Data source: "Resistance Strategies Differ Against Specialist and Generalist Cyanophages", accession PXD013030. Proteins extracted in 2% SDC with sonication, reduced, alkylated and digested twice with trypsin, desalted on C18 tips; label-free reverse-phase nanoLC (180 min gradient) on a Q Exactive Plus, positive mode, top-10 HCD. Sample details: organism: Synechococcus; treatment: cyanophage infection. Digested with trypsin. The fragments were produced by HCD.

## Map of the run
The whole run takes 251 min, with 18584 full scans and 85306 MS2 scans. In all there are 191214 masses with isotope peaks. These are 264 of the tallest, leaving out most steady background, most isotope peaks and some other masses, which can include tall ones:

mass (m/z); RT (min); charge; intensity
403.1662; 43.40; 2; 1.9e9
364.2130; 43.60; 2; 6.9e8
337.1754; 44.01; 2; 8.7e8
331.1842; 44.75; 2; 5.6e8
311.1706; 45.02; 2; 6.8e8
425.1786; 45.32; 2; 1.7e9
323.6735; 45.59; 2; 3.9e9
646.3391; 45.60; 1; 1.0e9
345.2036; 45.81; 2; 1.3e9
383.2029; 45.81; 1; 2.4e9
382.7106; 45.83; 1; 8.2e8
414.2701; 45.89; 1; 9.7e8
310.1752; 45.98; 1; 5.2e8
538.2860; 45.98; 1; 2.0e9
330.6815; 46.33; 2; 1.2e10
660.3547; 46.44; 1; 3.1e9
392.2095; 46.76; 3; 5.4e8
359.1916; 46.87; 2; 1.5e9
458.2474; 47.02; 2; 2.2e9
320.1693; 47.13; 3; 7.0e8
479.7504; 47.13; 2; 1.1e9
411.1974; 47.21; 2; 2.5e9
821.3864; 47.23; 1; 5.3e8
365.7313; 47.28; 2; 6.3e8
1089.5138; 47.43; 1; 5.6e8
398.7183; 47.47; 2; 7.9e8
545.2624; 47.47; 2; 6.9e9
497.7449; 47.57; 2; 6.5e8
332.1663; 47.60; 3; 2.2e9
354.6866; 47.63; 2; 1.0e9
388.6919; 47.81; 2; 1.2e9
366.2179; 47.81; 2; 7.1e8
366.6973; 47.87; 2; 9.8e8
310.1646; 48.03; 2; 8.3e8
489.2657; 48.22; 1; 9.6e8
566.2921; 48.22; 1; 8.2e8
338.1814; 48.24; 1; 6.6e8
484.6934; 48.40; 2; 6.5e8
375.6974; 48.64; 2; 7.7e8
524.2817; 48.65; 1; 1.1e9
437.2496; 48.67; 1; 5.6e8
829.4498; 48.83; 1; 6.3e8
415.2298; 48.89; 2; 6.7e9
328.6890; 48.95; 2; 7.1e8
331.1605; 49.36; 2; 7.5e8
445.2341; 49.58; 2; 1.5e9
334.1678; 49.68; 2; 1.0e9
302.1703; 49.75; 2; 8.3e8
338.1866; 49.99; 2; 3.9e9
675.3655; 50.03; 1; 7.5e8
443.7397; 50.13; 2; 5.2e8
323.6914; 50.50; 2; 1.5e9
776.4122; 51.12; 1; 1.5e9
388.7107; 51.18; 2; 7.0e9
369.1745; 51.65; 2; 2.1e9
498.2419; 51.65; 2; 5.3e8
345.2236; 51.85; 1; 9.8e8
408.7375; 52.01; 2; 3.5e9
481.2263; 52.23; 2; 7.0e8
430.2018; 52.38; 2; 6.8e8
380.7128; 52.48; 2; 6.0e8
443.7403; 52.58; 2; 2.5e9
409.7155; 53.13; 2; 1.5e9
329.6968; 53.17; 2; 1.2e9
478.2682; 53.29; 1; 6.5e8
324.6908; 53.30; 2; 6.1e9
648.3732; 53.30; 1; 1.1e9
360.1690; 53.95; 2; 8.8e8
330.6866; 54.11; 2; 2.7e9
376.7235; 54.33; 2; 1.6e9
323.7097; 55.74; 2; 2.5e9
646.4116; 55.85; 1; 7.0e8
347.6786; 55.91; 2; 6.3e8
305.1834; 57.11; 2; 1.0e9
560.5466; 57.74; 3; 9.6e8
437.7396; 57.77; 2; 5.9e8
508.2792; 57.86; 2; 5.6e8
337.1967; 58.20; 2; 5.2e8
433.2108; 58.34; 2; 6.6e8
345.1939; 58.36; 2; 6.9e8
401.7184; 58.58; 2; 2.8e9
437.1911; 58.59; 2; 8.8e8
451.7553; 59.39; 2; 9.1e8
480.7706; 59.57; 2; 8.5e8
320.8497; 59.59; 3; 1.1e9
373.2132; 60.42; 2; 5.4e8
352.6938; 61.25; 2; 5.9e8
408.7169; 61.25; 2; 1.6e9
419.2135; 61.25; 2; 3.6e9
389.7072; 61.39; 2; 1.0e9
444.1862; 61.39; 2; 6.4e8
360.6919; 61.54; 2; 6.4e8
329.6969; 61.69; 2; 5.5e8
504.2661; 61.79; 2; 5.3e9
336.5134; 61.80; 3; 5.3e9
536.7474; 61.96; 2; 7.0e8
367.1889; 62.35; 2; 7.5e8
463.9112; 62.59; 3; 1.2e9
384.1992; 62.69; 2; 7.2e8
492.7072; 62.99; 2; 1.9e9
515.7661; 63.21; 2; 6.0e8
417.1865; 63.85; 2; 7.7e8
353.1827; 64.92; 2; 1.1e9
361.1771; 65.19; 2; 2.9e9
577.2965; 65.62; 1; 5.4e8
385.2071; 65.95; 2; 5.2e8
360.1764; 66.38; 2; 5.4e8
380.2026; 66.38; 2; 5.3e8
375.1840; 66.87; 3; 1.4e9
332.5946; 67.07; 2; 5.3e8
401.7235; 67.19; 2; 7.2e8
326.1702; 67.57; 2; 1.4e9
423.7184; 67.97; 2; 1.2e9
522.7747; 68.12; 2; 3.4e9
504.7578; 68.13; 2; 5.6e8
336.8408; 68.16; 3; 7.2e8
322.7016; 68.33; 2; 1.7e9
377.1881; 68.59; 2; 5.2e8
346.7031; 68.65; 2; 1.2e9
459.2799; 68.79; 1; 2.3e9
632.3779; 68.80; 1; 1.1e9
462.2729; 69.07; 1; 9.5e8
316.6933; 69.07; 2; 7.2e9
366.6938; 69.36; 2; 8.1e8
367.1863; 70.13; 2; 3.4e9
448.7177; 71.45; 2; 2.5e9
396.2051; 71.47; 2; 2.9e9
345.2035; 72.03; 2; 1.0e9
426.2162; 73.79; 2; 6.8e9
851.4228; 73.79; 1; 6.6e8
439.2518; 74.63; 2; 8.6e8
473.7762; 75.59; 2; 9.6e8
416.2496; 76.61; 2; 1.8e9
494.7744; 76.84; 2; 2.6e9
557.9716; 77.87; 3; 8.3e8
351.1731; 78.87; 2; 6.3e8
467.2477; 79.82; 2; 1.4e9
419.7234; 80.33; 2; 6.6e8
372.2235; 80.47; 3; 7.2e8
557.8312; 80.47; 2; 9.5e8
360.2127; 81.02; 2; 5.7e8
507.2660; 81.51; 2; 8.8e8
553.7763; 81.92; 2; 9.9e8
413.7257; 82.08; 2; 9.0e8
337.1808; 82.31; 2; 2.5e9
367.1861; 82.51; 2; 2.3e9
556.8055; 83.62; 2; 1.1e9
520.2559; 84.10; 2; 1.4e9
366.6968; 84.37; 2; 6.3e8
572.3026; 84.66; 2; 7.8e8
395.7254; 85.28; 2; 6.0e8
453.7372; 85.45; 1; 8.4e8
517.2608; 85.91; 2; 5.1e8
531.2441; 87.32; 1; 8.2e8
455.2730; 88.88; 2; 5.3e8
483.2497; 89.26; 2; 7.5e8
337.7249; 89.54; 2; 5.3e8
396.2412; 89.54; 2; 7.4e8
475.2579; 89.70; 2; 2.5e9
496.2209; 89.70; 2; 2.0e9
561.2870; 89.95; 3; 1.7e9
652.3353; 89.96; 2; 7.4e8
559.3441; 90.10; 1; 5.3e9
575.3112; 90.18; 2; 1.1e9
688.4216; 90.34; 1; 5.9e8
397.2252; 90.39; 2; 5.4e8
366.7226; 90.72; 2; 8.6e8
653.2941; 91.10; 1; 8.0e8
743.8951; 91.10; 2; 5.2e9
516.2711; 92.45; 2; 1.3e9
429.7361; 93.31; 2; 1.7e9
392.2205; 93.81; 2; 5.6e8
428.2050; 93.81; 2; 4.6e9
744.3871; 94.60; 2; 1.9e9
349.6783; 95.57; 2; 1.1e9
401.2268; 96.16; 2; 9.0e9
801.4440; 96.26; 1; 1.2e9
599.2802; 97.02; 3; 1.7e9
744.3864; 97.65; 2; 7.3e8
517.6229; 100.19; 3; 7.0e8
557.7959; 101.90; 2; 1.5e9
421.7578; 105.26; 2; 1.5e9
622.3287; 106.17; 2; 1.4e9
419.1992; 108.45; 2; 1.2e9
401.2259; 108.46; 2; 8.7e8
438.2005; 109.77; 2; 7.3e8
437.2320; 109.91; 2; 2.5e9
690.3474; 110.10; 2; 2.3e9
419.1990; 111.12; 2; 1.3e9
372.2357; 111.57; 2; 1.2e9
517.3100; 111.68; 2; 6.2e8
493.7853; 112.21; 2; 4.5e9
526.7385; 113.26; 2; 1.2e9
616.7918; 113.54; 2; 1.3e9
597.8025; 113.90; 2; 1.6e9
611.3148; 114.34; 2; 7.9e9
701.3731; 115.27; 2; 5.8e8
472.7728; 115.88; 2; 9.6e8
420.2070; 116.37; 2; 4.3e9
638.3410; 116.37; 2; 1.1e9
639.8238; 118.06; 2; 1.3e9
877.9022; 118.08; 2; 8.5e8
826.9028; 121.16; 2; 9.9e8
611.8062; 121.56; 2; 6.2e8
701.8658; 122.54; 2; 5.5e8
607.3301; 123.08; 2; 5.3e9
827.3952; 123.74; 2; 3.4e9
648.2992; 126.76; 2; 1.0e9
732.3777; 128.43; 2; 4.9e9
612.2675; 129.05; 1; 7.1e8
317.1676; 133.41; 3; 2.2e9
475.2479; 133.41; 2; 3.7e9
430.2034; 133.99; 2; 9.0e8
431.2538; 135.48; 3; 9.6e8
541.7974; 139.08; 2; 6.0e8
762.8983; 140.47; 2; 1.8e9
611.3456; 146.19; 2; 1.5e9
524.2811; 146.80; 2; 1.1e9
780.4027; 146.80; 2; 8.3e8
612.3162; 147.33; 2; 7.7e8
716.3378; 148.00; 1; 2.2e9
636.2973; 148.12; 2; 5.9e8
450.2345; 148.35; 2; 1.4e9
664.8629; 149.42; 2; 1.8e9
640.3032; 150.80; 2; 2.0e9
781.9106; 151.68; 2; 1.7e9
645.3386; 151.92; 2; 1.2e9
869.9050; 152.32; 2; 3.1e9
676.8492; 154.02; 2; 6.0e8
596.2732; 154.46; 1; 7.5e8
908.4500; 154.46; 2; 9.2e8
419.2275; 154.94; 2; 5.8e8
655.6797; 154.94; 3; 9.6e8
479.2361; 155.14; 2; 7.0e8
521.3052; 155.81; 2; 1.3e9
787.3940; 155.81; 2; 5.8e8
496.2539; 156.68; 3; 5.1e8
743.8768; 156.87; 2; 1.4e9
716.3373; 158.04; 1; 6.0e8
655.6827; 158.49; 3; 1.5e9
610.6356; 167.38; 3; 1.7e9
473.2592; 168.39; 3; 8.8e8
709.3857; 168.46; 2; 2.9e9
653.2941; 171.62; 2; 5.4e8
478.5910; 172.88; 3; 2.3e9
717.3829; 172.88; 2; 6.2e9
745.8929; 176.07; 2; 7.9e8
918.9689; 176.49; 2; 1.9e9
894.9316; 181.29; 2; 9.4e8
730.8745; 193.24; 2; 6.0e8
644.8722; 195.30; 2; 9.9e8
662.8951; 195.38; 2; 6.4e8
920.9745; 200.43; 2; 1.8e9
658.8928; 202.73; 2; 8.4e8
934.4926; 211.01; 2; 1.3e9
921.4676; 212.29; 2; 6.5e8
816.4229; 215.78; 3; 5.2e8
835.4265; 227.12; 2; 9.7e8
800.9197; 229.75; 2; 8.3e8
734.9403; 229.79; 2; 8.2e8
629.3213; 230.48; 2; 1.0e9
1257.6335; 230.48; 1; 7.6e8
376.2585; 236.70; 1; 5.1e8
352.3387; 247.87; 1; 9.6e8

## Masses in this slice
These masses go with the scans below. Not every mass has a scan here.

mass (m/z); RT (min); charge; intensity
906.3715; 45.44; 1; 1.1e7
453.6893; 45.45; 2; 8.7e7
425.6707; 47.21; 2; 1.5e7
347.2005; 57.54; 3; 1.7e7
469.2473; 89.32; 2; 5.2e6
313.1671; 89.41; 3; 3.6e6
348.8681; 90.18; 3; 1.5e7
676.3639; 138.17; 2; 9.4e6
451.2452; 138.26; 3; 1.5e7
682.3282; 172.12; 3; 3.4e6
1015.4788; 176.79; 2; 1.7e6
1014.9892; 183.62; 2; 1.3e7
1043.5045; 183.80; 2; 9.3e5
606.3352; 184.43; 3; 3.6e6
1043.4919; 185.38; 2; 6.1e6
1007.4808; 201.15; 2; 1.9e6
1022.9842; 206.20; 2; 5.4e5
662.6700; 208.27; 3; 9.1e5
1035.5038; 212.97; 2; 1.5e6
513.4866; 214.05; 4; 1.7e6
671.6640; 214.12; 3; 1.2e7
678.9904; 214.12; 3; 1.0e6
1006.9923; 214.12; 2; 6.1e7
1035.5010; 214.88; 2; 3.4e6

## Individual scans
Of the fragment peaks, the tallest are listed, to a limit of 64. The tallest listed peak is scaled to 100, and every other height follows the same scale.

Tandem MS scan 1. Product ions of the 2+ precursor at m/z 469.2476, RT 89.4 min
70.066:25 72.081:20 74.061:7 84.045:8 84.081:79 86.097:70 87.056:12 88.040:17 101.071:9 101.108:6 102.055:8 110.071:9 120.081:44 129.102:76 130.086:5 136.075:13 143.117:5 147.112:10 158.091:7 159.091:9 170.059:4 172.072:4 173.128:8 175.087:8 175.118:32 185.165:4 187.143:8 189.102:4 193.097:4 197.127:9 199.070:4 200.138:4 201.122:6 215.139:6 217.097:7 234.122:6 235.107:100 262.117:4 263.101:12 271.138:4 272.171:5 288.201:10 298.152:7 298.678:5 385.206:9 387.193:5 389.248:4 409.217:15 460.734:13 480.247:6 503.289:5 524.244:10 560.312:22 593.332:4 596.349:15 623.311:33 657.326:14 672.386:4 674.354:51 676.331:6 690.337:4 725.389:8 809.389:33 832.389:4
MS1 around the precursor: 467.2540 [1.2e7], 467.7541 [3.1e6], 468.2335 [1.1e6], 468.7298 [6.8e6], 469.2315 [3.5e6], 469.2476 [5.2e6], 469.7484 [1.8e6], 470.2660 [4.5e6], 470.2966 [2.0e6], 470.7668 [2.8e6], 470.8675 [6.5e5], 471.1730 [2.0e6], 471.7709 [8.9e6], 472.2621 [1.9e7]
Best candidate: KWVDYAR [99%]
Fragment annotation: 72.081 = imm V, 84.081 = imm K-NH3, 88.040 = imm D, 101.108 = a1, 136.075 = imm Y, 158.091 = y1-NH3, 159.091 = imm W, 175.118 = y1, 298.152 = b2-NH3, 409.217 = y3, 460.734 = precursor-NH3²⁺, 524.244 = y4, 623.311 = y5, 809.389 = y6

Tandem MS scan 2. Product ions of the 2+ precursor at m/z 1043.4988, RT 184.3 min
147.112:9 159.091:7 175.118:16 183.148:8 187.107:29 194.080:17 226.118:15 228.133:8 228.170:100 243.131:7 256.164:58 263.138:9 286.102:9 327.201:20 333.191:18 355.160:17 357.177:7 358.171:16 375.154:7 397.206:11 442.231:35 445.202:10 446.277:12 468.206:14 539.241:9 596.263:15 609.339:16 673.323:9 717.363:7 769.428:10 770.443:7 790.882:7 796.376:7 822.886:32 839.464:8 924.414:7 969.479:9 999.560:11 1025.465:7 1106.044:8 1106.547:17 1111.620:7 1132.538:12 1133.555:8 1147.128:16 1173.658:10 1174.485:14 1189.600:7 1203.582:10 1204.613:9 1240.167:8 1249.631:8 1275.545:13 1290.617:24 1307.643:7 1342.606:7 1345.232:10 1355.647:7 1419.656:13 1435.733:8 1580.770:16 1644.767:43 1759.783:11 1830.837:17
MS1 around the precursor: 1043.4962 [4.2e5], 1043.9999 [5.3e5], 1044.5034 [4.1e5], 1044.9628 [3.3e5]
Best candidate: [+57.0215]-VVADPQESAYNM[+15.9949]VYLWK [65%]; or something unlisted [35%]
Fragment annotation: 147.112 = y1, 159.091 = imm W, 226.118 = int. PQ, 228.170 = a2, 256.164 = b2, 263.138 = int. VY, 327.201 = b3, 333.191 = y2, 355.160 = int. PQE, 442.231 = b4, 446.277 = y3, 609.339 = y4, 796.376 = b7, 822.886 = y13²⁺, 969.479 = y7, 1132.538 = y8, 1203.582 = y9, 1290.617 = y10, 1419.656 = y11, 1580.770 = y13-CH4SO, 1644.767 = y13, 1759.783 = y14, 1830.837 = y15

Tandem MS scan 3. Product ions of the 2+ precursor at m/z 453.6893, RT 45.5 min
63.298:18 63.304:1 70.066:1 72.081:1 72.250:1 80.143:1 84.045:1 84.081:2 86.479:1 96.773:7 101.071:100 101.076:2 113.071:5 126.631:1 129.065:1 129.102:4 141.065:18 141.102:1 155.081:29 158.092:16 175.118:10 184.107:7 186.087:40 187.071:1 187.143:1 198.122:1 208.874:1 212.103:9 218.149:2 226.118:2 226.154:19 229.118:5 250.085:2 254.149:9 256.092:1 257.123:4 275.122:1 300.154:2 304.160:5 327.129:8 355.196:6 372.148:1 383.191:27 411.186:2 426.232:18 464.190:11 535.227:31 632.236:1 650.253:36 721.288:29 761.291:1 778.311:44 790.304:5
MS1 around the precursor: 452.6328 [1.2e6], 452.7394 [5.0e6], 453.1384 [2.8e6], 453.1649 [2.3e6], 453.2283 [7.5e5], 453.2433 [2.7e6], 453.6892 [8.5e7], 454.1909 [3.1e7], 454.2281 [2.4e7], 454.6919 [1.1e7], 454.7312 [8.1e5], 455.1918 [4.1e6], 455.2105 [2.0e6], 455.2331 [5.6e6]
Best candidate: [+57.0215]-AGADAC[+57.0215]ER [85%]; or something unlisted [15%]
Fragment annotation: 84.045 = imm E-H2O, 101.071 = a1, 129.065 = b1, 158.092 = a2, 175.118 = y1, 186.087 = b2, 187.071 = int. AD, 257.123 = b3, 304.160 = y2, 372.148 = b4, 464.190 = y3, 535.227 = y4, 632.236 = y5-H2O, 650.253 = y5, 721.288 = y6, 761.291 = y7-NH3, 778.311 = y7

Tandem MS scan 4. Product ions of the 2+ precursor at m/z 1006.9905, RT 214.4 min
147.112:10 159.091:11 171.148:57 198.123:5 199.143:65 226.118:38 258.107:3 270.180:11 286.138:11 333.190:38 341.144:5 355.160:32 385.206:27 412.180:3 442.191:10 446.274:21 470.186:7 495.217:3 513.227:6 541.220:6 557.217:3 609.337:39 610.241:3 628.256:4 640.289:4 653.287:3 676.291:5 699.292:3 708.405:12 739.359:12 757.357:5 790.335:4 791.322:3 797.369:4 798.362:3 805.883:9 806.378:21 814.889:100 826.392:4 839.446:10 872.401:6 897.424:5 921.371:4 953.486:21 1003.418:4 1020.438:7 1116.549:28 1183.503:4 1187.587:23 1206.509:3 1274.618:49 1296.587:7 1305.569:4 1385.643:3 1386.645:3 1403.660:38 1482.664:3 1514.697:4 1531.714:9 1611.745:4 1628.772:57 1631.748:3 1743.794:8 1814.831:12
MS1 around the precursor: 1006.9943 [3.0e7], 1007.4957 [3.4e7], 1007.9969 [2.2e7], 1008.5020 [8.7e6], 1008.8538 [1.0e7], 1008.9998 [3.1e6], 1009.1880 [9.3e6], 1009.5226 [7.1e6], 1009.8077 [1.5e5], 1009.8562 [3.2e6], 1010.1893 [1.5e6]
Best candidate: VVADPQESAYNMVYLWK [99%]
Fragment annotation: 147.112 = y1, 159.091 = imm W, 171.148 = a2, 198.123 = int. PQ-CO, 199.143 = b2, 226.118 = int. PQ, 258.107 = int. QE, 270.180 = b3, 286.138 = int. VAD, 333.190 = y2, 341.144 = int. DPQ, 355.160 = int. PQE, 385.206 = b4, 412.180 = int. ADPQ, 442.191 = int. PQES, 446.274 = y3, 470.186 = int. DPQE, 513.227 = int. PQESA, 609.337 = y4, 676.291 = int. PQESAY, 708.405 = y5, 739.359 = b7, 757.357 = y12-H2O²⁺, 805.883 = y13-H2O²⁺, 806.378 = y13-NH3²⁺, 814.889 = y13²⁺, 826.392 = b8, 839.446 = y6, 872.401 = y14²⁺, 897.424 = b9, 953.486 = y7, 1116.549 = y8, 1187.587 = y9, 1274.618 = y10, 1305.569 = b12, 1385.643 = y11-H2O, 1386.645 = y11-H2O isotope, 1403.660 = y11, 1514.697 = y12-NH3, 1531.714 = y12, 1611.745 = y13-NH3, 1628.772 = y13, 1743.794 = y14, 1814.831 = y15

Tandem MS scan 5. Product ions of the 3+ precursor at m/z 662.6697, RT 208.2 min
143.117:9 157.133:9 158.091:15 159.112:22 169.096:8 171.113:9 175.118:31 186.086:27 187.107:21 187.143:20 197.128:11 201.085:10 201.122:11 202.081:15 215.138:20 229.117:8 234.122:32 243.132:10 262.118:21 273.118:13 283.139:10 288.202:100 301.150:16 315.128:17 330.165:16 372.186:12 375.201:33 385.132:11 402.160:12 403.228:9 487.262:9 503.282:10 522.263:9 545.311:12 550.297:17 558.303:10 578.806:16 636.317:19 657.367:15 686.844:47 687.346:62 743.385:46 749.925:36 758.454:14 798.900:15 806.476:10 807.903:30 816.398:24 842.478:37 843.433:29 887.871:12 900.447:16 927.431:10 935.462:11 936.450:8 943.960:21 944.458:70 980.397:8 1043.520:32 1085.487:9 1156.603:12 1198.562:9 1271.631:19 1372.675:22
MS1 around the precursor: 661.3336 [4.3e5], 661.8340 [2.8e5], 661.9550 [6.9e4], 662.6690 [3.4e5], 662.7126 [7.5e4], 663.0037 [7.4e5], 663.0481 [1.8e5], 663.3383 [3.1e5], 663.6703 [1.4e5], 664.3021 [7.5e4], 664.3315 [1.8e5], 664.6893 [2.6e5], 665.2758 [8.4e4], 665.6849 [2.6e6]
Best candidate: VSNAELTDLVQEHFDLR [99%]
Fragment annotation: 158.091 = y1-NH3, 159.112 = a2, 169.096 = b2-H2O, 175.118 = y1, 186.086 = int. NA, 187.107 = b2, 187.143 = int. LT-CO, 197.128 = int. LT-H2O, 201.085 = int. AE, 201.122 = int. DL-CO, 202.081 = int. SN, 215.138 = int. LT, 229.117 = int. DL, 243.132 = int. EL, 273.118 = int. SNA, 283.139 = b3-H2O, 288.202 = y2, 301.150 = b3, 315.128 = int. NAE, 330.165 = int. LTD, 372.186 = b4, 402.160 = int. SNAE, 403.228 = y3, 522.263 = y8²⁺, 550.297 = y4, 578.806 = y9²⁺, 636.317 = y10²⁺, 686.844 = y11²⁺, 687.346 = y5, 743.385 = y12²⁺, 798.900 = y13-H2O²⁺, 807.903 = y13²⁺, 816.398 = y6, 843.433 = y14²⁺, 900.447 = y15²⁺, 927.431 = y7-NH3, 943.960 = y16²⁺, 944.458 = y7, 1043.520 = y8, 1156.603 = y9, 1271.631 = y10, 1372.675 = y11

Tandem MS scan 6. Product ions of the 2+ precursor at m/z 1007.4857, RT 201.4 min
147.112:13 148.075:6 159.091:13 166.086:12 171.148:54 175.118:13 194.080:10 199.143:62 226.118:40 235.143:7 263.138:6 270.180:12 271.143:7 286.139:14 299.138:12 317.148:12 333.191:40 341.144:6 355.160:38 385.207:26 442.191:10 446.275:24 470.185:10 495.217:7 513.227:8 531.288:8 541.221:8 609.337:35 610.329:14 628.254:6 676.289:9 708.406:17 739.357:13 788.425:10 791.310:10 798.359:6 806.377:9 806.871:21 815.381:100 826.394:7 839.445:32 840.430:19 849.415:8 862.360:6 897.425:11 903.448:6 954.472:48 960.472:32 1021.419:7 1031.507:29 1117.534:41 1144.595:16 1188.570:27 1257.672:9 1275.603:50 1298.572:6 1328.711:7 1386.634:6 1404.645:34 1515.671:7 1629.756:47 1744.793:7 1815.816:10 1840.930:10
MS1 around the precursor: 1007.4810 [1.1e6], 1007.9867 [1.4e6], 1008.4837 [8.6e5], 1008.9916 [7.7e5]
Compared with scan 4, the neutral mass is about 0.99 Da heavier. Recurring here: that scan's b8, b9, y1, y2, y3, y4, y5 and y6. Shifted by that mass: scan 4's y7 to 954.472, y8 to 1117.534, y9 to 1188.570, y10 to 1275.603, y11 to 1404.645.
Best candidate: VVADPQESAYN[+0.9840]MVYLWK [98%]
Fragment annotation: 147.112 = y1, 159.091 = imm W, 171.148 = a2, 199.143 = b2, 226.118 = int. PQ, 235.143 = int. VY-CO, 263.138 = int. VY, 270.180 = b3, 286.139 = int. VAD, 333.191 = y2, 341.144 = int. DPQ, 355.160 = int. PQE, 385.207 = b4, 442.191 = int. PQES, 446.275 = y3, 470.185 = int. DPQE, 513.227 = int. PQESA, 609.337 = y4, 676.289 = int. PQESAY, 708.406 = y5, 739.357 = b7, 806.377 = y13-H2O²⁺, 806.871 = y13-NH3²⁺, 815.381 = y13²⁺, 826.394 = b8, 839.445 = y6, 897.425 = b9, 954.472 = y7, 1117.534 = y8, 1188.570 = y9, 1275.603 = y10, 1386.634 = y11-H2O, 1404.645 = y11, 1515.671 = y12-NH3, 1629.756 = y13, 1744.793 = y14, 1815.816 = y15

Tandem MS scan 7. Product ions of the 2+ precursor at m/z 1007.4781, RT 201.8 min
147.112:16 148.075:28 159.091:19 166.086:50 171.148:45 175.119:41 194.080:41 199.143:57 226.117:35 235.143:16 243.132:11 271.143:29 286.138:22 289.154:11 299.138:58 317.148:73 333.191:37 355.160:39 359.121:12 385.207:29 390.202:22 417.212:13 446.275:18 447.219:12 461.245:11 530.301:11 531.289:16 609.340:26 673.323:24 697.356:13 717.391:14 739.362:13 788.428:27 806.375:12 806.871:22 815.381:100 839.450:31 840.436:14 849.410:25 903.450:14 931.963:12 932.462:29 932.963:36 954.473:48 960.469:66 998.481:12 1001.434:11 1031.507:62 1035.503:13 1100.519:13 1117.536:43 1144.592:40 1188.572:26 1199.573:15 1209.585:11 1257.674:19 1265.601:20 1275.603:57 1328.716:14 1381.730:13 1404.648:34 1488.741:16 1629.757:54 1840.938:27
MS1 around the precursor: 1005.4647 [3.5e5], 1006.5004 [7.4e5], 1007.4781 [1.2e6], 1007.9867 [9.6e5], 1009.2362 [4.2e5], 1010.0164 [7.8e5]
Same precursor as scan 6 and at about the same time. The peaks in common include that scan's y6, y7, y8, y9, y10, y11, y13 and y13²⁺.
Best candidate: VVADPQESAYN[+0.9840]MVYLWK [95%]
Fragment annotation: 147.112 = y1, 159.091 = imm W, 171.148 = a2, 199.143 = b2, 286.138 = int. VAD, 333.191 = y2, 355.160 = int. PQE, 385.207 = b4, 446.275 = y3, 609.340 = y4, 739.362 = b7, 806.375 = y13-H2O²⁺, 806.871 = y13-NH3²⁺, 815.381 = y13²⁺, 839.450 = y6, 954.473 = y7, 998.481 = precursor-H2O²⁺, 1100.519 = y8-NH3, 1117.536 = y8, 1188.572 = y9, 1275.603 = y10, 1404.648 = y11, 1629.757 = y13

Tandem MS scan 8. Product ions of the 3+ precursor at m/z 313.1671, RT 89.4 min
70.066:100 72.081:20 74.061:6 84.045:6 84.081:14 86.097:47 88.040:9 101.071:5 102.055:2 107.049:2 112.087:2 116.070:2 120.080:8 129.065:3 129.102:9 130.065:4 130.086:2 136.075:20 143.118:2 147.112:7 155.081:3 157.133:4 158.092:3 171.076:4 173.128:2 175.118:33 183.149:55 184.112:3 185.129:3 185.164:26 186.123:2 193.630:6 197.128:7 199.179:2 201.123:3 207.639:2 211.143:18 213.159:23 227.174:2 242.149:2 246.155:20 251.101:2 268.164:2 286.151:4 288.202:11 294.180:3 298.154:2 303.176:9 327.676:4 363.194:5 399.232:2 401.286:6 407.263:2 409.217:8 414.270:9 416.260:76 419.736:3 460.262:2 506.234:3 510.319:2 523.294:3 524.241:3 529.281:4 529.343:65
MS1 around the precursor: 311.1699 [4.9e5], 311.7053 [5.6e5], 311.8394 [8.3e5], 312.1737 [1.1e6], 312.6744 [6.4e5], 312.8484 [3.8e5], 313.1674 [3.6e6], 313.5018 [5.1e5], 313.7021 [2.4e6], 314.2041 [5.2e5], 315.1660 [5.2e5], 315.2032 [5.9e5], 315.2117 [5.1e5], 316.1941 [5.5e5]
Same neutral mass as scan 1, at another charge and at about the same time. Shared peaks include that scan's y1, y3 and y4.
Best candidate: KWVDYAR [98%]
Fragment annotation: 72.081 = imm V, 84.081 = imm K-NH3, 88.040 = imm D, 112.087 = imm R-NH3, 136.075 = imm Y, 158.092 = b2²⁺, 175.118 = y1, 246.155 = y2, 298.154 = b2-NH3, 409.217 = y3, 506.234 = y4-H2O, 524.241 = y4, 529.281 = b4

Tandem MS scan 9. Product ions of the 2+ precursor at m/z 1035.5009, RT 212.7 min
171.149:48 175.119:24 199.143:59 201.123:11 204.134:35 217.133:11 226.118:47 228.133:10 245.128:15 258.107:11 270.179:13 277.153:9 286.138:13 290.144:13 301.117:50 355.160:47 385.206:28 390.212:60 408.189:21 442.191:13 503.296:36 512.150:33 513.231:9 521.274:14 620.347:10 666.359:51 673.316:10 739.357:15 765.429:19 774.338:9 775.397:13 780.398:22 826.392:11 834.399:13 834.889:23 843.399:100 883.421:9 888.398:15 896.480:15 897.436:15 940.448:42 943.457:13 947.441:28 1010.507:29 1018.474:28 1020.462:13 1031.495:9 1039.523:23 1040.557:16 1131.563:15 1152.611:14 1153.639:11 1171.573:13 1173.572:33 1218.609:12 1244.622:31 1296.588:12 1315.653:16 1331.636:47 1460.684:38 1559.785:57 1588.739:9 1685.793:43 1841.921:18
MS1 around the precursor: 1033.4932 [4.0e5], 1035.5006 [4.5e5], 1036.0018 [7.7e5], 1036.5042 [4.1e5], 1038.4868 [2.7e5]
Best candidate: no peptide assigned

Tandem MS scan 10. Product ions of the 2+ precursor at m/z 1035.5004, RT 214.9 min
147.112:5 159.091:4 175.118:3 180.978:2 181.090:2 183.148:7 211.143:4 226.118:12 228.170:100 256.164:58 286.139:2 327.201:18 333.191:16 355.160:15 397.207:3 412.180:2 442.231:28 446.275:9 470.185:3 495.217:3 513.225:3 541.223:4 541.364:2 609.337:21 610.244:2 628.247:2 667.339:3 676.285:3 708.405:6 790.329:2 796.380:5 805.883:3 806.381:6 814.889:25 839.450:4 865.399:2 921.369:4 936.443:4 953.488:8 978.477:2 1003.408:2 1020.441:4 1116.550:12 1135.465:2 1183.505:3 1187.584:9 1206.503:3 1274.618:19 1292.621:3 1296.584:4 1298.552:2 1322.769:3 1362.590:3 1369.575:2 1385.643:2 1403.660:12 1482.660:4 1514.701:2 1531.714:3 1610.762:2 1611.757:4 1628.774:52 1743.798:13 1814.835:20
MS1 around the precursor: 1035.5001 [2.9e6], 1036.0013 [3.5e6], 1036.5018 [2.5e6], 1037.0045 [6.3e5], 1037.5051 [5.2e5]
Compared with scan 4, this peptide measures about 57.02 Da heavier. Shared peaks include that scan's y9, y10, y11, y12, y13, y13²⁺, y14 and y15. Shifted by that mass: scan 4's b2 to 256.164, b3 to 327.201, b4 to 442.231, b7 to 796.380, b12 to 1362.590.
Best candidate: [+57.0215]-VVADPQESAYNMVYLWK [60%]; or something unlisted [40%]
Fragment annotation: 147.112 = y1, 159.091 = imm W, 226.118 = int. PQ, 228.170 = a2, 256.164 = b2, 286.139 = int. VAD, 327.201 = b3, 333.191 = y2, 355.160 = int. PQE, 412.180 = int. ADPQ, 442.231 = b4, 446.275 = y3, 470.185 = int. DPQE, 513.225 = int. PQESA, 609.337 = y4, 667.339 = b6, 708.405 = y5, 796.380 = b7, 805.883 = y13-H2O²⁺, 806.381 = y13-NH3²⁺, 814.889 = y13²⁺, 839.450 = y6, 865.399 = b8-H2O, 936.443 = b9-H2O, 953.488 = y7, 1116.550 = y8, 1187.584 = y9, 1274.618 = y10, 1362.590 = b12, 1385.643 = y11-H2O, 1403.660 = y11, 1514.701 = y12-NH3, 1531.714 = y12, 1610.762 = y13-H2O, 1611.757 = y13-NH3, 1628.774 = y13, 1743.798 = y14, 1814.835 = y15

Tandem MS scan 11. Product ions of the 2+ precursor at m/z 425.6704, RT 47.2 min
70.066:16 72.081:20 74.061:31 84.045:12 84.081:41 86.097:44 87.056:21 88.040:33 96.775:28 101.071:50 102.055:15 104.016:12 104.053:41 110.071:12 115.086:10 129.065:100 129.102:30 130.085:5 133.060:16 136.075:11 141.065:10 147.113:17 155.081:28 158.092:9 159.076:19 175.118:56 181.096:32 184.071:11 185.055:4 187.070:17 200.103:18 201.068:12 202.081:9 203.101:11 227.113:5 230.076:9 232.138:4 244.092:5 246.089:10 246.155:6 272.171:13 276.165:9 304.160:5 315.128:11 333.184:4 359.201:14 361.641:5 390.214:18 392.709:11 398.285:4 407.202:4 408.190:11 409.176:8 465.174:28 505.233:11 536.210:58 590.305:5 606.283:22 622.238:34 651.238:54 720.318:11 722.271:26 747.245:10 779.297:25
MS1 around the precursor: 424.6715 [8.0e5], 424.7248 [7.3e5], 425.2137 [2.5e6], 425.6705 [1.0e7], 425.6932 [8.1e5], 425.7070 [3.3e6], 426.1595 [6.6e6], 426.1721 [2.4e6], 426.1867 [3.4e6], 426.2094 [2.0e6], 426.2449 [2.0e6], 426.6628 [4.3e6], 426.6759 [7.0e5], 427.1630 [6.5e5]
Best candidate: no confident match

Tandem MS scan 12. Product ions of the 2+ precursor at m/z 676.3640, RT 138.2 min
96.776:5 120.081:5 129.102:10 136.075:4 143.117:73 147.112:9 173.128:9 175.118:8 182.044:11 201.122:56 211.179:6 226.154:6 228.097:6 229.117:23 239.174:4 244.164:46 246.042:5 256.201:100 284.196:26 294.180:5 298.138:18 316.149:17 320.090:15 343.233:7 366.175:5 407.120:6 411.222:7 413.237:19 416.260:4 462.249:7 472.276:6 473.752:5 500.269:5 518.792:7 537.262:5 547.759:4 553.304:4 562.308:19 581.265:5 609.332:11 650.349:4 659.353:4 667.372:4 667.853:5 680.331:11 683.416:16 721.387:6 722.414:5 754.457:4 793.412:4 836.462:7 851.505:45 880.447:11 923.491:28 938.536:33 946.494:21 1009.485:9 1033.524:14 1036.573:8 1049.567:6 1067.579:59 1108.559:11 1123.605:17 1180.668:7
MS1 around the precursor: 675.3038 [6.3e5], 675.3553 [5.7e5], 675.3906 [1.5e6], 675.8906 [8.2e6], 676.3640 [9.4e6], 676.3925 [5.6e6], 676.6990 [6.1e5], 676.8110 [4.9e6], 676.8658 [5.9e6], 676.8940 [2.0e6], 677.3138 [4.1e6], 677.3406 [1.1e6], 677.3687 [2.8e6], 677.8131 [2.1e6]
Best candidate: DLSLSNIHEVPK [99%]
Fragment annotation: 129.102 = y1-H2O, 147.112 = y1, 201.122 = a2, 226.154 = y2-H2O, 229.117 = b2, 244.164 = y2, 298.138 = b3-H2O, 316.149 = b3, 343.233 = y3, 366.175 = int. HEV, 411.222 = b4-H2O, 462.249 = y8²⁺, 472.276 = y4, 518.792 = y9²⁺, 553.304 = y10-H2O²⁺, 562.308 = y10²⁺, 609.332 = y5, 667.853 = precursor-NH3²⁺, 722.414 = y6, 836.462 = y7, 880.447 = b8, 923.491 = y8, 1009.485 = b9, 1036.573 = y9, 1108.559 = b10, 1123.605 = y10

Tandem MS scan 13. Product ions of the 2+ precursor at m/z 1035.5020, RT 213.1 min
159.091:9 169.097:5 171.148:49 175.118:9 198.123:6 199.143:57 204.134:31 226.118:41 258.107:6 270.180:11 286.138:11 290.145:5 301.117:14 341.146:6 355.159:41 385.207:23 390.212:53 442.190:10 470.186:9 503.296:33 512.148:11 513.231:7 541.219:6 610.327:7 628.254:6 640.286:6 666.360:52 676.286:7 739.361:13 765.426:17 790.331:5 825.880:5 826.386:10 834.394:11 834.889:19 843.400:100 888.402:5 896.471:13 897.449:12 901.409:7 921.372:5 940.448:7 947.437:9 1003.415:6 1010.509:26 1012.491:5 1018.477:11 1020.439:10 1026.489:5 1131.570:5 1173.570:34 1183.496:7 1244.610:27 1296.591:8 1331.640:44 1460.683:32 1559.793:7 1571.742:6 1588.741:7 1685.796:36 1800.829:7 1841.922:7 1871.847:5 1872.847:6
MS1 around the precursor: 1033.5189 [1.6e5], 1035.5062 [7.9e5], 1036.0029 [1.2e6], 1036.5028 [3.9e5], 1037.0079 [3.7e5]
Best candidate: none found

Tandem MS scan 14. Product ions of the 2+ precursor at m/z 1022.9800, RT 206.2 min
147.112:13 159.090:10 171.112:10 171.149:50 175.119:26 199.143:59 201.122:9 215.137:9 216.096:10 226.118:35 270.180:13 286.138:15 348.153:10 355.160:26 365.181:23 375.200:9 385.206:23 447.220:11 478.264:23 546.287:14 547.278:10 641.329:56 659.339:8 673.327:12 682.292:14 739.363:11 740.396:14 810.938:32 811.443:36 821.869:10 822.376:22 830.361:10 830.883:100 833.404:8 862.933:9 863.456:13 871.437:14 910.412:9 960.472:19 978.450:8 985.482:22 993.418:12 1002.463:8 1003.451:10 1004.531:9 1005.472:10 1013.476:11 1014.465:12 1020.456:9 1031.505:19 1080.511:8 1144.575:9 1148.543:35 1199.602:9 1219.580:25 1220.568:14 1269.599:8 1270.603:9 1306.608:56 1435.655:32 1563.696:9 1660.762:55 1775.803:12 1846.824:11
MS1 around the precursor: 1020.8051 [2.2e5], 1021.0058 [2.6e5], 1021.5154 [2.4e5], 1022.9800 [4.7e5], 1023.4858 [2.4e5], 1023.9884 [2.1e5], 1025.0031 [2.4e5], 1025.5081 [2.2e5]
Relative to scan 4, the neutral mass is about 31.98 Da heavier. The peaks in common include scan 4's b2, b3, b4, b7 and y1. Shifted by that mass: scan 4's y3 to 478.264, y4 to 641.329, y5 to 740.396, y6 to 871.437, y7 to 985.482.
Best candidate: VVADPQESAYNMVYLW[+31.9898]K [90%]
Fragment annotation: 147.112 = y1, 159.090 = imm W, 171.112 = int. VA, 171.149 = a2, 199.143 = b2, 226.118 = int. PQ, 270.180 = b3, 286.138 = int. VAD, 348.153 = y2-NH3, 355.160 = int. PQE, 365.181 = y2, 385.206 = b4, 478.264 = y3, 641.329 = y4, 739.363 = b7, 740.396 = y5, 822.376 = y13-NH3²⁺, 830.883 = y13²⁺, 871.437 = y6, 985.482 = y7, 1014.465 = precursor-NH3²⁺, 1148.543 = y8, 1219.580 = y9, 1306.608 = y10, 1435.655 = y11, 1563.696 = y12, 1660.762 = y13, 1775.803 = y14, 1846.824 = y15

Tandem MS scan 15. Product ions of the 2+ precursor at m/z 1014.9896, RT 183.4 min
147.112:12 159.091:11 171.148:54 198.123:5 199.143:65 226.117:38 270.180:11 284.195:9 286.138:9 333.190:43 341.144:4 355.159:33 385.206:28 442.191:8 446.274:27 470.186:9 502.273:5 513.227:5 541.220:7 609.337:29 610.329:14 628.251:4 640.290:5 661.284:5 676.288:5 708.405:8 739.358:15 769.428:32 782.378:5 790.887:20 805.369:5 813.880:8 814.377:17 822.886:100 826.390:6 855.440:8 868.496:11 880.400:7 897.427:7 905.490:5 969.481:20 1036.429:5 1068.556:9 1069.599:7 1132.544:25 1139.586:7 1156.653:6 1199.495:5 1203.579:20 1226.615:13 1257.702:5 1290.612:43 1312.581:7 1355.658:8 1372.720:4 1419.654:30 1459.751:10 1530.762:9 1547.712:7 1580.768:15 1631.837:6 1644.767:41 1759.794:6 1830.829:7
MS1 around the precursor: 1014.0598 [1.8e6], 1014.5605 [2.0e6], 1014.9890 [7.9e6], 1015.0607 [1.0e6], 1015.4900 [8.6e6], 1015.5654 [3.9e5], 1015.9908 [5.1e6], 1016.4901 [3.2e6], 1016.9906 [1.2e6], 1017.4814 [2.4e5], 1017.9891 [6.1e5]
Relative to scan 4, the neutral mass is about 16.00 Da heavier. Recurring here: scan 4's b7, b8, b9, y1, y2, y3, y4 and y5. Shifted by that mass: scan 4's y6 to 855.440, y7 to 969.481, y8 to 1132.544, y9 to 1203.579, y10 to 1290.612.
Best candidate: VVADPQESAYNM[+15.9949]VYLWK [99%]
Fragment annotation: 147.112 = y1, 159.091 = imm W, 171.148 = a2, 198.123 = int. PQ-CO, 199.143 = b2, 226.117 = int. PQ, 270.180 = b3, 286.138 = int. VAD, 333.190 = y2, 341.144 = int. DPQ, 355.159 = int. PQE, 385.206 = b4, 442.191 = int. PQES, 446.274 = y3, 470.186 = int. DPQE, 513.227 = int. PQESA, 609.337 = y4, 676.288 = int. PQESAY, 708.405 = y5, 739.358 = b7, 790.887 = y13-CH4SO²⁺, 813.880 = y13-H2O²⁺, 814.377 = y13-NH3²⁺, 822.886 = y13²⁺, 826.390 = b8, 855.440 = y6, 880.400 = y14²⁺, 897.427 = b9, 905.490 = y7-CH4SO, 969.481 = y7, 1132.544 = y8, 1139.586 = y9-CH4SO, 1203.579 = y9, 1226.615 = y10-CH4SO, 1290.612 = y10, 1355.658 = y11-CH4SO, 1419.654 = y11, 1547.712 = y12, 1580.768 = y13-CH4SO, 1644.767 = y13, 1759.794 = y14, 1830.829 = y15

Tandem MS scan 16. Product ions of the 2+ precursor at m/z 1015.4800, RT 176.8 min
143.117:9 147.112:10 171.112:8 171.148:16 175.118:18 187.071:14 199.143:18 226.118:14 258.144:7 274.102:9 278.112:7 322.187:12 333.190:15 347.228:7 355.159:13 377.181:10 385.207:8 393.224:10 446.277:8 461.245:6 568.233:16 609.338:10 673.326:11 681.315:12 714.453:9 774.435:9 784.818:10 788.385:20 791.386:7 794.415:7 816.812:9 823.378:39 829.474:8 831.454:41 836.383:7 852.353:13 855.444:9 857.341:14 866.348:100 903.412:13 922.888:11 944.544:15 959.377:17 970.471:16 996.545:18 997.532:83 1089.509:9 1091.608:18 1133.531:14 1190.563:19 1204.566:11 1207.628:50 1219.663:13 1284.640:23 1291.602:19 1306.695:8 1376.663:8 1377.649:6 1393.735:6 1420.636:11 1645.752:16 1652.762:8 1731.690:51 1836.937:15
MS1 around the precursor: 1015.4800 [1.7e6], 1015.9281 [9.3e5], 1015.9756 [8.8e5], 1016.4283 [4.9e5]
Against scan 15, the neutral mass is about 0.98 Da heavier. Recurring here: scan 15's b2, b4, y1, y2, y3, y4 and y6. Moved by the same mass: that scan's y7 to 970.471, y8 to 1133.531, y9 to 1204.566, y10 to 1291.602, y11 to 1420.636.
Best candidate: VVADPQESAYN[+0.9840]M[+15.9949]VYLWK [99%]
Fragment annotation: 147.112 = y1, 171.148 = a2, 199.143 = b2, 333.190 = y2, 355.159 = int. PQE, 385.207 = b4, 446.277 = y3, 609.338 = y4, 791.386 = y13-CH4SO²⁺, 823.378 = y13²⁺, 855.444 = y6, 970.471 = y7, 1133.531 = y8, 1204.566 = y9, 1291.602 = y10, 1420.636 = y11, 1645.752 = y13

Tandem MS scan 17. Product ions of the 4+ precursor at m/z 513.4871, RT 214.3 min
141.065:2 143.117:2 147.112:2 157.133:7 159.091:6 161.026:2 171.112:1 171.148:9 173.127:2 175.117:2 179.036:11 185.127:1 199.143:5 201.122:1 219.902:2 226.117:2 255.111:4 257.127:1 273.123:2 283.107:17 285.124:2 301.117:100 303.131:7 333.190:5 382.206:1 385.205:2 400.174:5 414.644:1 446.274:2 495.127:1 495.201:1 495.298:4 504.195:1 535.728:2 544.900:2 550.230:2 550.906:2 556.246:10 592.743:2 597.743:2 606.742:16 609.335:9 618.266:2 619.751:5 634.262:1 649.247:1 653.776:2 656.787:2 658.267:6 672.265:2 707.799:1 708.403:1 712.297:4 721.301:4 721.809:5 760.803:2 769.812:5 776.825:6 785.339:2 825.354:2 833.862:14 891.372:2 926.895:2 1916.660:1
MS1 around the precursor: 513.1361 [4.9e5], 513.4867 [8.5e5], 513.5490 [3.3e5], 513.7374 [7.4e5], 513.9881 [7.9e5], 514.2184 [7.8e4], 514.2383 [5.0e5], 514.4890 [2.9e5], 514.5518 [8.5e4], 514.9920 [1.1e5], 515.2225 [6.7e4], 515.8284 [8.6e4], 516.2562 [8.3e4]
Compared with scan 4, the neutral mass is about 37.95 Da heavier. Shared peaks include scan 4's b2, b4, y1, y2, y3, y4 and y5. Shifted by that mass, divided by the ion's charge: that scan's y13²⁺ to 833.862, y14²⁺ to 891.372.
Best candidate: VVADPQESAYNMVYLWK and a potassium ion in place of a proton (+37.956 Da), position not fixed by the fragments [90%]
Fragment annotation: 147.112 = y1, 159.091 = imm W, 171.148 = a2, 199.143 = b2, 333.190 = y2, 385.205 = b4, 446.274 = y3, 609.335 = y4, 708.403 = y5, 712.297 = y11-H2O²⁺, 721.301 = y11²⁺, 721.809 = y11²⁺ isotope, 776.825 = y12-NH3²⁺, 785.339 = y12²⁺, 825.354 = y13-NH3²⁺, 833.862 = y13²⁺, 891.372 = y14²⁺, 926.895 = y15²⁺

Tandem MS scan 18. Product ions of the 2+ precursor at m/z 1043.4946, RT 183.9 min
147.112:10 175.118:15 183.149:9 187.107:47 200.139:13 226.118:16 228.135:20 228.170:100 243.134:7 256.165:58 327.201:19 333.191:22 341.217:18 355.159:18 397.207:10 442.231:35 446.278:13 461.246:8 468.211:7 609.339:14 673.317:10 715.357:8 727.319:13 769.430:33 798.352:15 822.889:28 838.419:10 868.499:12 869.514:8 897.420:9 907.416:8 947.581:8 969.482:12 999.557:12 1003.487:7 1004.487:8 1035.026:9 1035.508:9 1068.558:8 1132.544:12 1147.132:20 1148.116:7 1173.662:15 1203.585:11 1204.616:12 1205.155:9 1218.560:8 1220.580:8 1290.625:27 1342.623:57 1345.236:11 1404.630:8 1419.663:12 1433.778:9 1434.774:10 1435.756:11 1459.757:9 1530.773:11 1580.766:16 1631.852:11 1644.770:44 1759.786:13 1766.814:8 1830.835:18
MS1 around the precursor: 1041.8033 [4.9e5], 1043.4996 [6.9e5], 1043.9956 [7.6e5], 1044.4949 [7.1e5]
Against scan 15, this peptide measures about 57.01 Da heavier. Shared peaks include that scan's y8, y9, y10, y11, y13, y13²⁺, y14 and y15.
Best candidate: [+57.0215]-VVADPQESAYNM[+15.9949]VYLWK [60%]; or something unlisted [40%]
Fragment annotation: 147.112 = y1, 226.118 = int. PQ, 228.170 = a2, 256.165 = b2, 327.201 = b3, 333.191 = y2, 355.159 = int. PQE, 442.231 = b4, 446.278 = y3, 609.339 = y4, 822.889 = y13²⁺, 838.419 = y6-NH3, 907.416 = y15-NH3²⁺, 969.482 = y7, 1132.544 = y8, 1203.585 = y9, 1290.625 = y10, 1419.663 = y11, 1580.766 = y13-CH4SO, 1644.770 = y13, 1759.786 = y14, 1830.835 = y15

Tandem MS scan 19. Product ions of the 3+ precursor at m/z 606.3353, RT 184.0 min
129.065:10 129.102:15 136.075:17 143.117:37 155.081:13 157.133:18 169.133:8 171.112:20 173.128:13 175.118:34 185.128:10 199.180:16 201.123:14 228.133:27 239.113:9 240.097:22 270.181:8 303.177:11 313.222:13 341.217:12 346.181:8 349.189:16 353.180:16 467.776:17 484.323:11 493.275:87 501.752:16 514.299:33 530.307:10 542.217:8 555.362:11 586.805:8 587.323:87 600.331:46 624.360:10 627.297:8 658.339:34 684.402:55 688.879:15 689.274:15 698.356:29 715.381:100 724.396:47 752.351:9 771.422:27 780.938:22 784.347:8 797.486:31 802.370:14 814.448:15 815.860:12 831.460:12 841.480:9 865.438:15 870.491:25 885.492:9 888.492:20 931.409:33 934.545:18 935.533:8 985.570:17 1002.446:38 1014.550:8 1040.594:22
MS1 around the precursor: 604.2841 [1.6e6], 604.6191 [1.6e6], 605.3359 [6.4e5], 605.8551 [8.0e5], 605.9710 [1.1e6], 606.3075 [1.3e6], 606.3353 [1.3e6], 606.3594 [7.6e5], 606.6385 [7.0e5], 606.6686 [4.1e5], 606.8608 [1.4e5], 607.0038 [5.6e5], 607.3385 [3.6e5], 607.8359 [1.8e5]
Best candidate: QQIAEEALHLGIPIER [99%]
Fragment annotation: 175.118 = y1, 239.113 = b2-H2O, 240.097 = b2-NH3, 353.180 = b3-NH3, 467.776 = y8²⁺, 501.752 = b9-H2O²⁺, 514.299 = y4, 586.805 = b11-H2O²⁺, 600.331 = precursor-H2O³⁺, 624.360 = y11²⁺, 684.402 = y6, 688.879 = y12²⁺, 724.396 = y13²⁺, 752.351 = b7-H2O, 780.938 = y14²⁺, 797.486 = y7, 865.438 = b8-H2O, 934.545 = y8
Likely co-fragmented peptide: FPSQNDLEAVQGNIQR (3+, m/z 605.97): 303.177 = y2, 530.307 = y4, 587.323 = y5, 715.381 = y6, 802.370 = b7, 814.448 = y7, 885.492 = y8, 931.409 = b8, 1002.446 = b9

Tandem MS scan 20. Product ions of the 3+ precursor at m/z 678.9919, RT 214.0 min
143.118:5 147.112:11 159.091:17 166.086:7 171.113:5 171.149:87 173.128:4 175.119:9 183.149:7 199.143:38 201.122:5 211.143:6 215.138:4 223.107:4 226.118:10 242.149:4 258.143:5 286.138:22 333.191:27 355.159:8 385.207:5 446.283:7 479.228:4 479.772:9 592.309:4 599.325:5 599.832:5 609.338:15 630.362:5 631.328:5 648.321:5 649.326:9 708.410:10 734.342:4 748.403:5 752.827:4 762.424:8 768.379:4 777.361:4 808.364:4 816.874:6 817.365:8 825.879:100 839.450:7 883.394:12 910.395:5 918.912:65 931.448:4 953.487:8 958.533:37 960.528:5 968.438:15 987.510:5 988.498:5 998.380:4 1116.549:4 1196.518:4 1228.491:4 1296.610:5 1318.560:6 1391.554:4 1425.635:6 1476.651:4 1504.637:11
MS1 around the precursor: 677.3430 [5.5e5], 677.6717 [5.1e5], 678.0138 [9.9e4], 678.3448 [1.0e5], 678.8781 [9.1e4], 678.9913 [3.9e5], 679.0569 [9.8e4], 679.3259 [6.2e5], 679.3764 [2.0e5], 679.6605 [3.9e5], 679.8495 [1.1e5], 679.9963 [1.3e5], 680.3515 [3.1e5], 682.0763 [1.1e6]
Relative to scan 4, this peptide measures about 21.99 Da heavier. The peaks in common include that scan's b4, y1, y2, y4, y5, y6, y7 and y8. Moved by the same mass, divided by the ion's charge: that scan's y11 to 1425.635, y13²⁺ to 825.879, y14²⁺ to 883.394.
Best candidate: VVADPQESAYNMVYLWK + a sodium ion in place of a proton (+21.982 Da) (site open) [90%]
Fragment annotation: 143.118 = int. VA-CO, 147.112 = y1, 159.091 = imm W, 171.113 = int. VA, 171.149 = a2, 199.143 = b2, 226.118 = int. PQ, 286.138 = int. VAD, 333.191 = y2, 385.207 = b4, 592.309 = b6-H2O, 609.338 = y4, 708.410 = y5, 777.361 = y12²⁺, 816.874 = y13-H2O²⁺, 817.365 = y13-NH3²⁺, 825.879 = y13²⁺, 839.450 = y6, 883.394 = y14²⁺, 910.395 = y15-NH3²⁺, 918.912 = y15²⁺, 953.487 = y7, 968.438 = y16²⁺, 1116.549 = y8, 1196.518 = b11, 1425.635 = y11

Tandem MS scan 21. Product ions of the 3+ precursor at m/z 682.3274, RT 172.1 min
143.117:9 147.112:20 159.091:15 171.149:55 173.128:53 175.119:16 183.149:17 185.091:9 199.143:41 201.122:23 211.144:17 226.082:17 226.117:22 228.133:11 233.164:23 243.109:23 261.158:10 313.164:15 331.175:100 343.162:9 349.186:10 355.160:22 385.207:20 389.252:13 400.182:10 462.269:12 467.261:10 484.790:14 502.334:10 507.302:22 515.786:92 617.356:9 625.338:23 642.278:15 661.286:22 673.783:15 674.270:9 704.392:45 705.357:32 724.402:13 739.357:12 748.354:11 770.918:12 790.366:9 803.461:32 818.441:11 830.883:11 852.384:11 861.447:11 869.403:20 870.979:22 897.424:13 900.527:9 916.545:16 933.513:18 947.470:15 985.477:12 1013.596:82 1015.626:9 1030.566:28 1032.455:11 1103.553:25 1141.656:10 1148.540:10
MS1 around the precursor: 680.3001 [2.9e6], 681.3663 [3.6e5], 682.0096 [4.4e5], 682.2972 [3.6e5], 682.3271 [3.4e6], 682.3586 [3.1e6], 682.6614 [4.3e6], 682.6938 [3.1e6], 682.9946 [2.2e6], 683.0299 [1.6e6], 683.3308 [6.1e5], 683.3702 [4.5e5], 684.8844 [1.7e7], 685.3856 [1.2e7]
Against scan 15, this peptide measures about 16.00 Da heavier. Recurring here: scan 15's b2, b4, b7, b9 and y1. Shifted by that mass: scan 15's y2 to 349.186, y3 to 462.269, y4 to 625.338, y5 to 724.402, y7 to 985.477.
Best candidate: VVADPQESAYNM[+15.9949]VYLW[+15.9949]K [90%]
Fragment annotation: 147.112 = y1, 159.091 = imm W, 171.149 = a2, 199.143 = b2, 331.175 = y2-H2O, 349.186 = y2, 385.207 = b4, 462.269 = y3, 625.338 = y4, 724.402 = y5, 739.357 = b7, 830.883 = y13²⁺, 897.424 = b9, 985.477 = y7, 1148.540 = y8

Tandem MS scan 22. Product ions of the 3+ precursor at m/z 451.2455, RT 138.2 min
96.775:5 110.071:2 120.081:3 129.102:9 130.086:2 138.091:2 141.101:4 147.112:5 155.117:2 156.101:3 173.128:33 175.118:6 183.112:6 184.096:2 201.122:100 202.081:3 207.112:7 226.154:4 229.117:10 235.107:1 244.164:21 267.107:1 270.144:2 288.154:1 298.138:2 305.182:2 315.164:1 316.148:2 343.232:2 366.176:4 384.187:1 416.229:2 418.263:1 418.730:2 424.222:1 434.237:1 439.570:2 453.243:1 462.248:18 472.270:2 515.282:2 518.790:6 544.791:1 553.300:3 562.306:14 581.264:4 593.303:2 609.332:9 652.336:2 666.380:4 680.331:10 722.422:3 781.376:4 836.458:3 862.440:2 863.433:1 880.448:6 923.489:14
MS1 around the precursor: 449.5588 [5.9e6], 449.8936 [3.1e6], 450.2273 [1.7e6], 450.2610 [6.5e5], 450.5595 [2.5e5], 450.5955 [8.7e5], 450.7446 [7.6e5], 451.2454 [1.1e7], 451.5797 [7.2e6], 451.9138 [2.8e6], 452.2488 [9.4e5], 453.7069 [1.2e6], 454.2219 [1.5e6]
The same neutral mass as scan 12, at another charge and at about the same time. Shared peaks include scan 12's y4, y5, y6, y7, y8, y8²⁺, y9²⁺ and y10²⁺.
Best candidate: DLSLSNIHEVPK [99%]
Fragment annotation: 110.071 = imm H, 129.102 = y1-H2O, 130.086 = y1-NH3, 147.112 = y1, 201.122 = a2, 202.081 = int. SN, 226.154 = y2-H2O, 229.117 = b2, 244.164 = y2, 267.107 = int. HE, 288.154 = a3, 298.138 = b3-H2O, 315.164 = int. LSN, 316.148 = b3, 343.232 = y3, 366.176 = int. HEV, 418.730 = y7²⁺, 453.243 = y8-H2O²⁺, 462.248 = y8²⁺, 472.270 = y4, 518.790 = y9²⁺, 553.300 = y10-H2O²⁺, 562.306 = y10²⁺, 609.332 = y5, 722.422 = y6, 836.458 = y7, 862.440 = b8-H2O, 880.448 = b8, 923.489 = y8

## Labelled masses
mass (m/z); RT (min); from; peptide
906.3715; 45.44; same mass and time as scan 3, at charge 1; [+57.0215]-AGADAC[+57.0215]ER
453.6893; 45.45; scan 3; [+57.0215]-AGADAC[+57.0215]ER
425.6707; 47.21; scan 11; not assigned
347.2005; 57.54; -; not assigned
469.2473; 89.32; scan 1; KWVDYAR
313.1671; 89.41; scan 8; KWVDYAR
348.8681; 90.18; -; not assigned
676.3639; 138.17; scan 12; DLSLSNIHEVPK
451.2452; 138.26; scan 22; DLSLSNIHEVPK
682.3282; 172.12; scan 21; VVADPQESAYNM[+15.9949]VYLW[+15.9949]K
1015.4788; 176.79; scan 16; VVADPQESAYN[+0.9840]M[+15.9949]VYLWK
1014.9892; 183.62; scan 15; VVADPQESAYNM[+15.9949]VYLWK
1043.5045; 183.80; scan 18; [+57.0215]-VVADPQESAYNM[+15.9949]VYLWK (uncertain)
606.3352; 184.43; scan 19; QQIAEEALHLGIPIER
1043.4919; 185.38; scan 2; [+57.0215]-VVADPQESAYNM[+15.9949]VYLWK (uncertain)
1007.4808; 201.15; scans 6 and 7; VVADPQESAYN[+0.9840]MVYLWK
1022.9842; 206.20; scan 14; VVADPQESAYNMVYLW[+31.9898]K
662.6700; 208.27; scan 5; VSNAELTDLVQEHFDLR
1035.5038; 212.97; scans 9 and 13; not assigned
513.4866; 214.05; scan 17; VVADPQESAYNMVYLWK with a potassium ion in place of a proton (+37.956 Da) (unlocalised)
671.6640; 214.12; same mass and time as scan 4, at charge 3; VVADPQESAYNMVYLWK
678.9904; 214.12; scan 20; VVADPQESAYNMVYLWK, carrying a sodium ion in place of a proton (+21.982 Da) at an undetermined site
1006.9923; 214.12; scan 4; VVADPQESAYNMVYLWK
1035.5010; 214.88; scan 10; [+57.0215]-VVADPQESAYNMVYLWK (uncertain)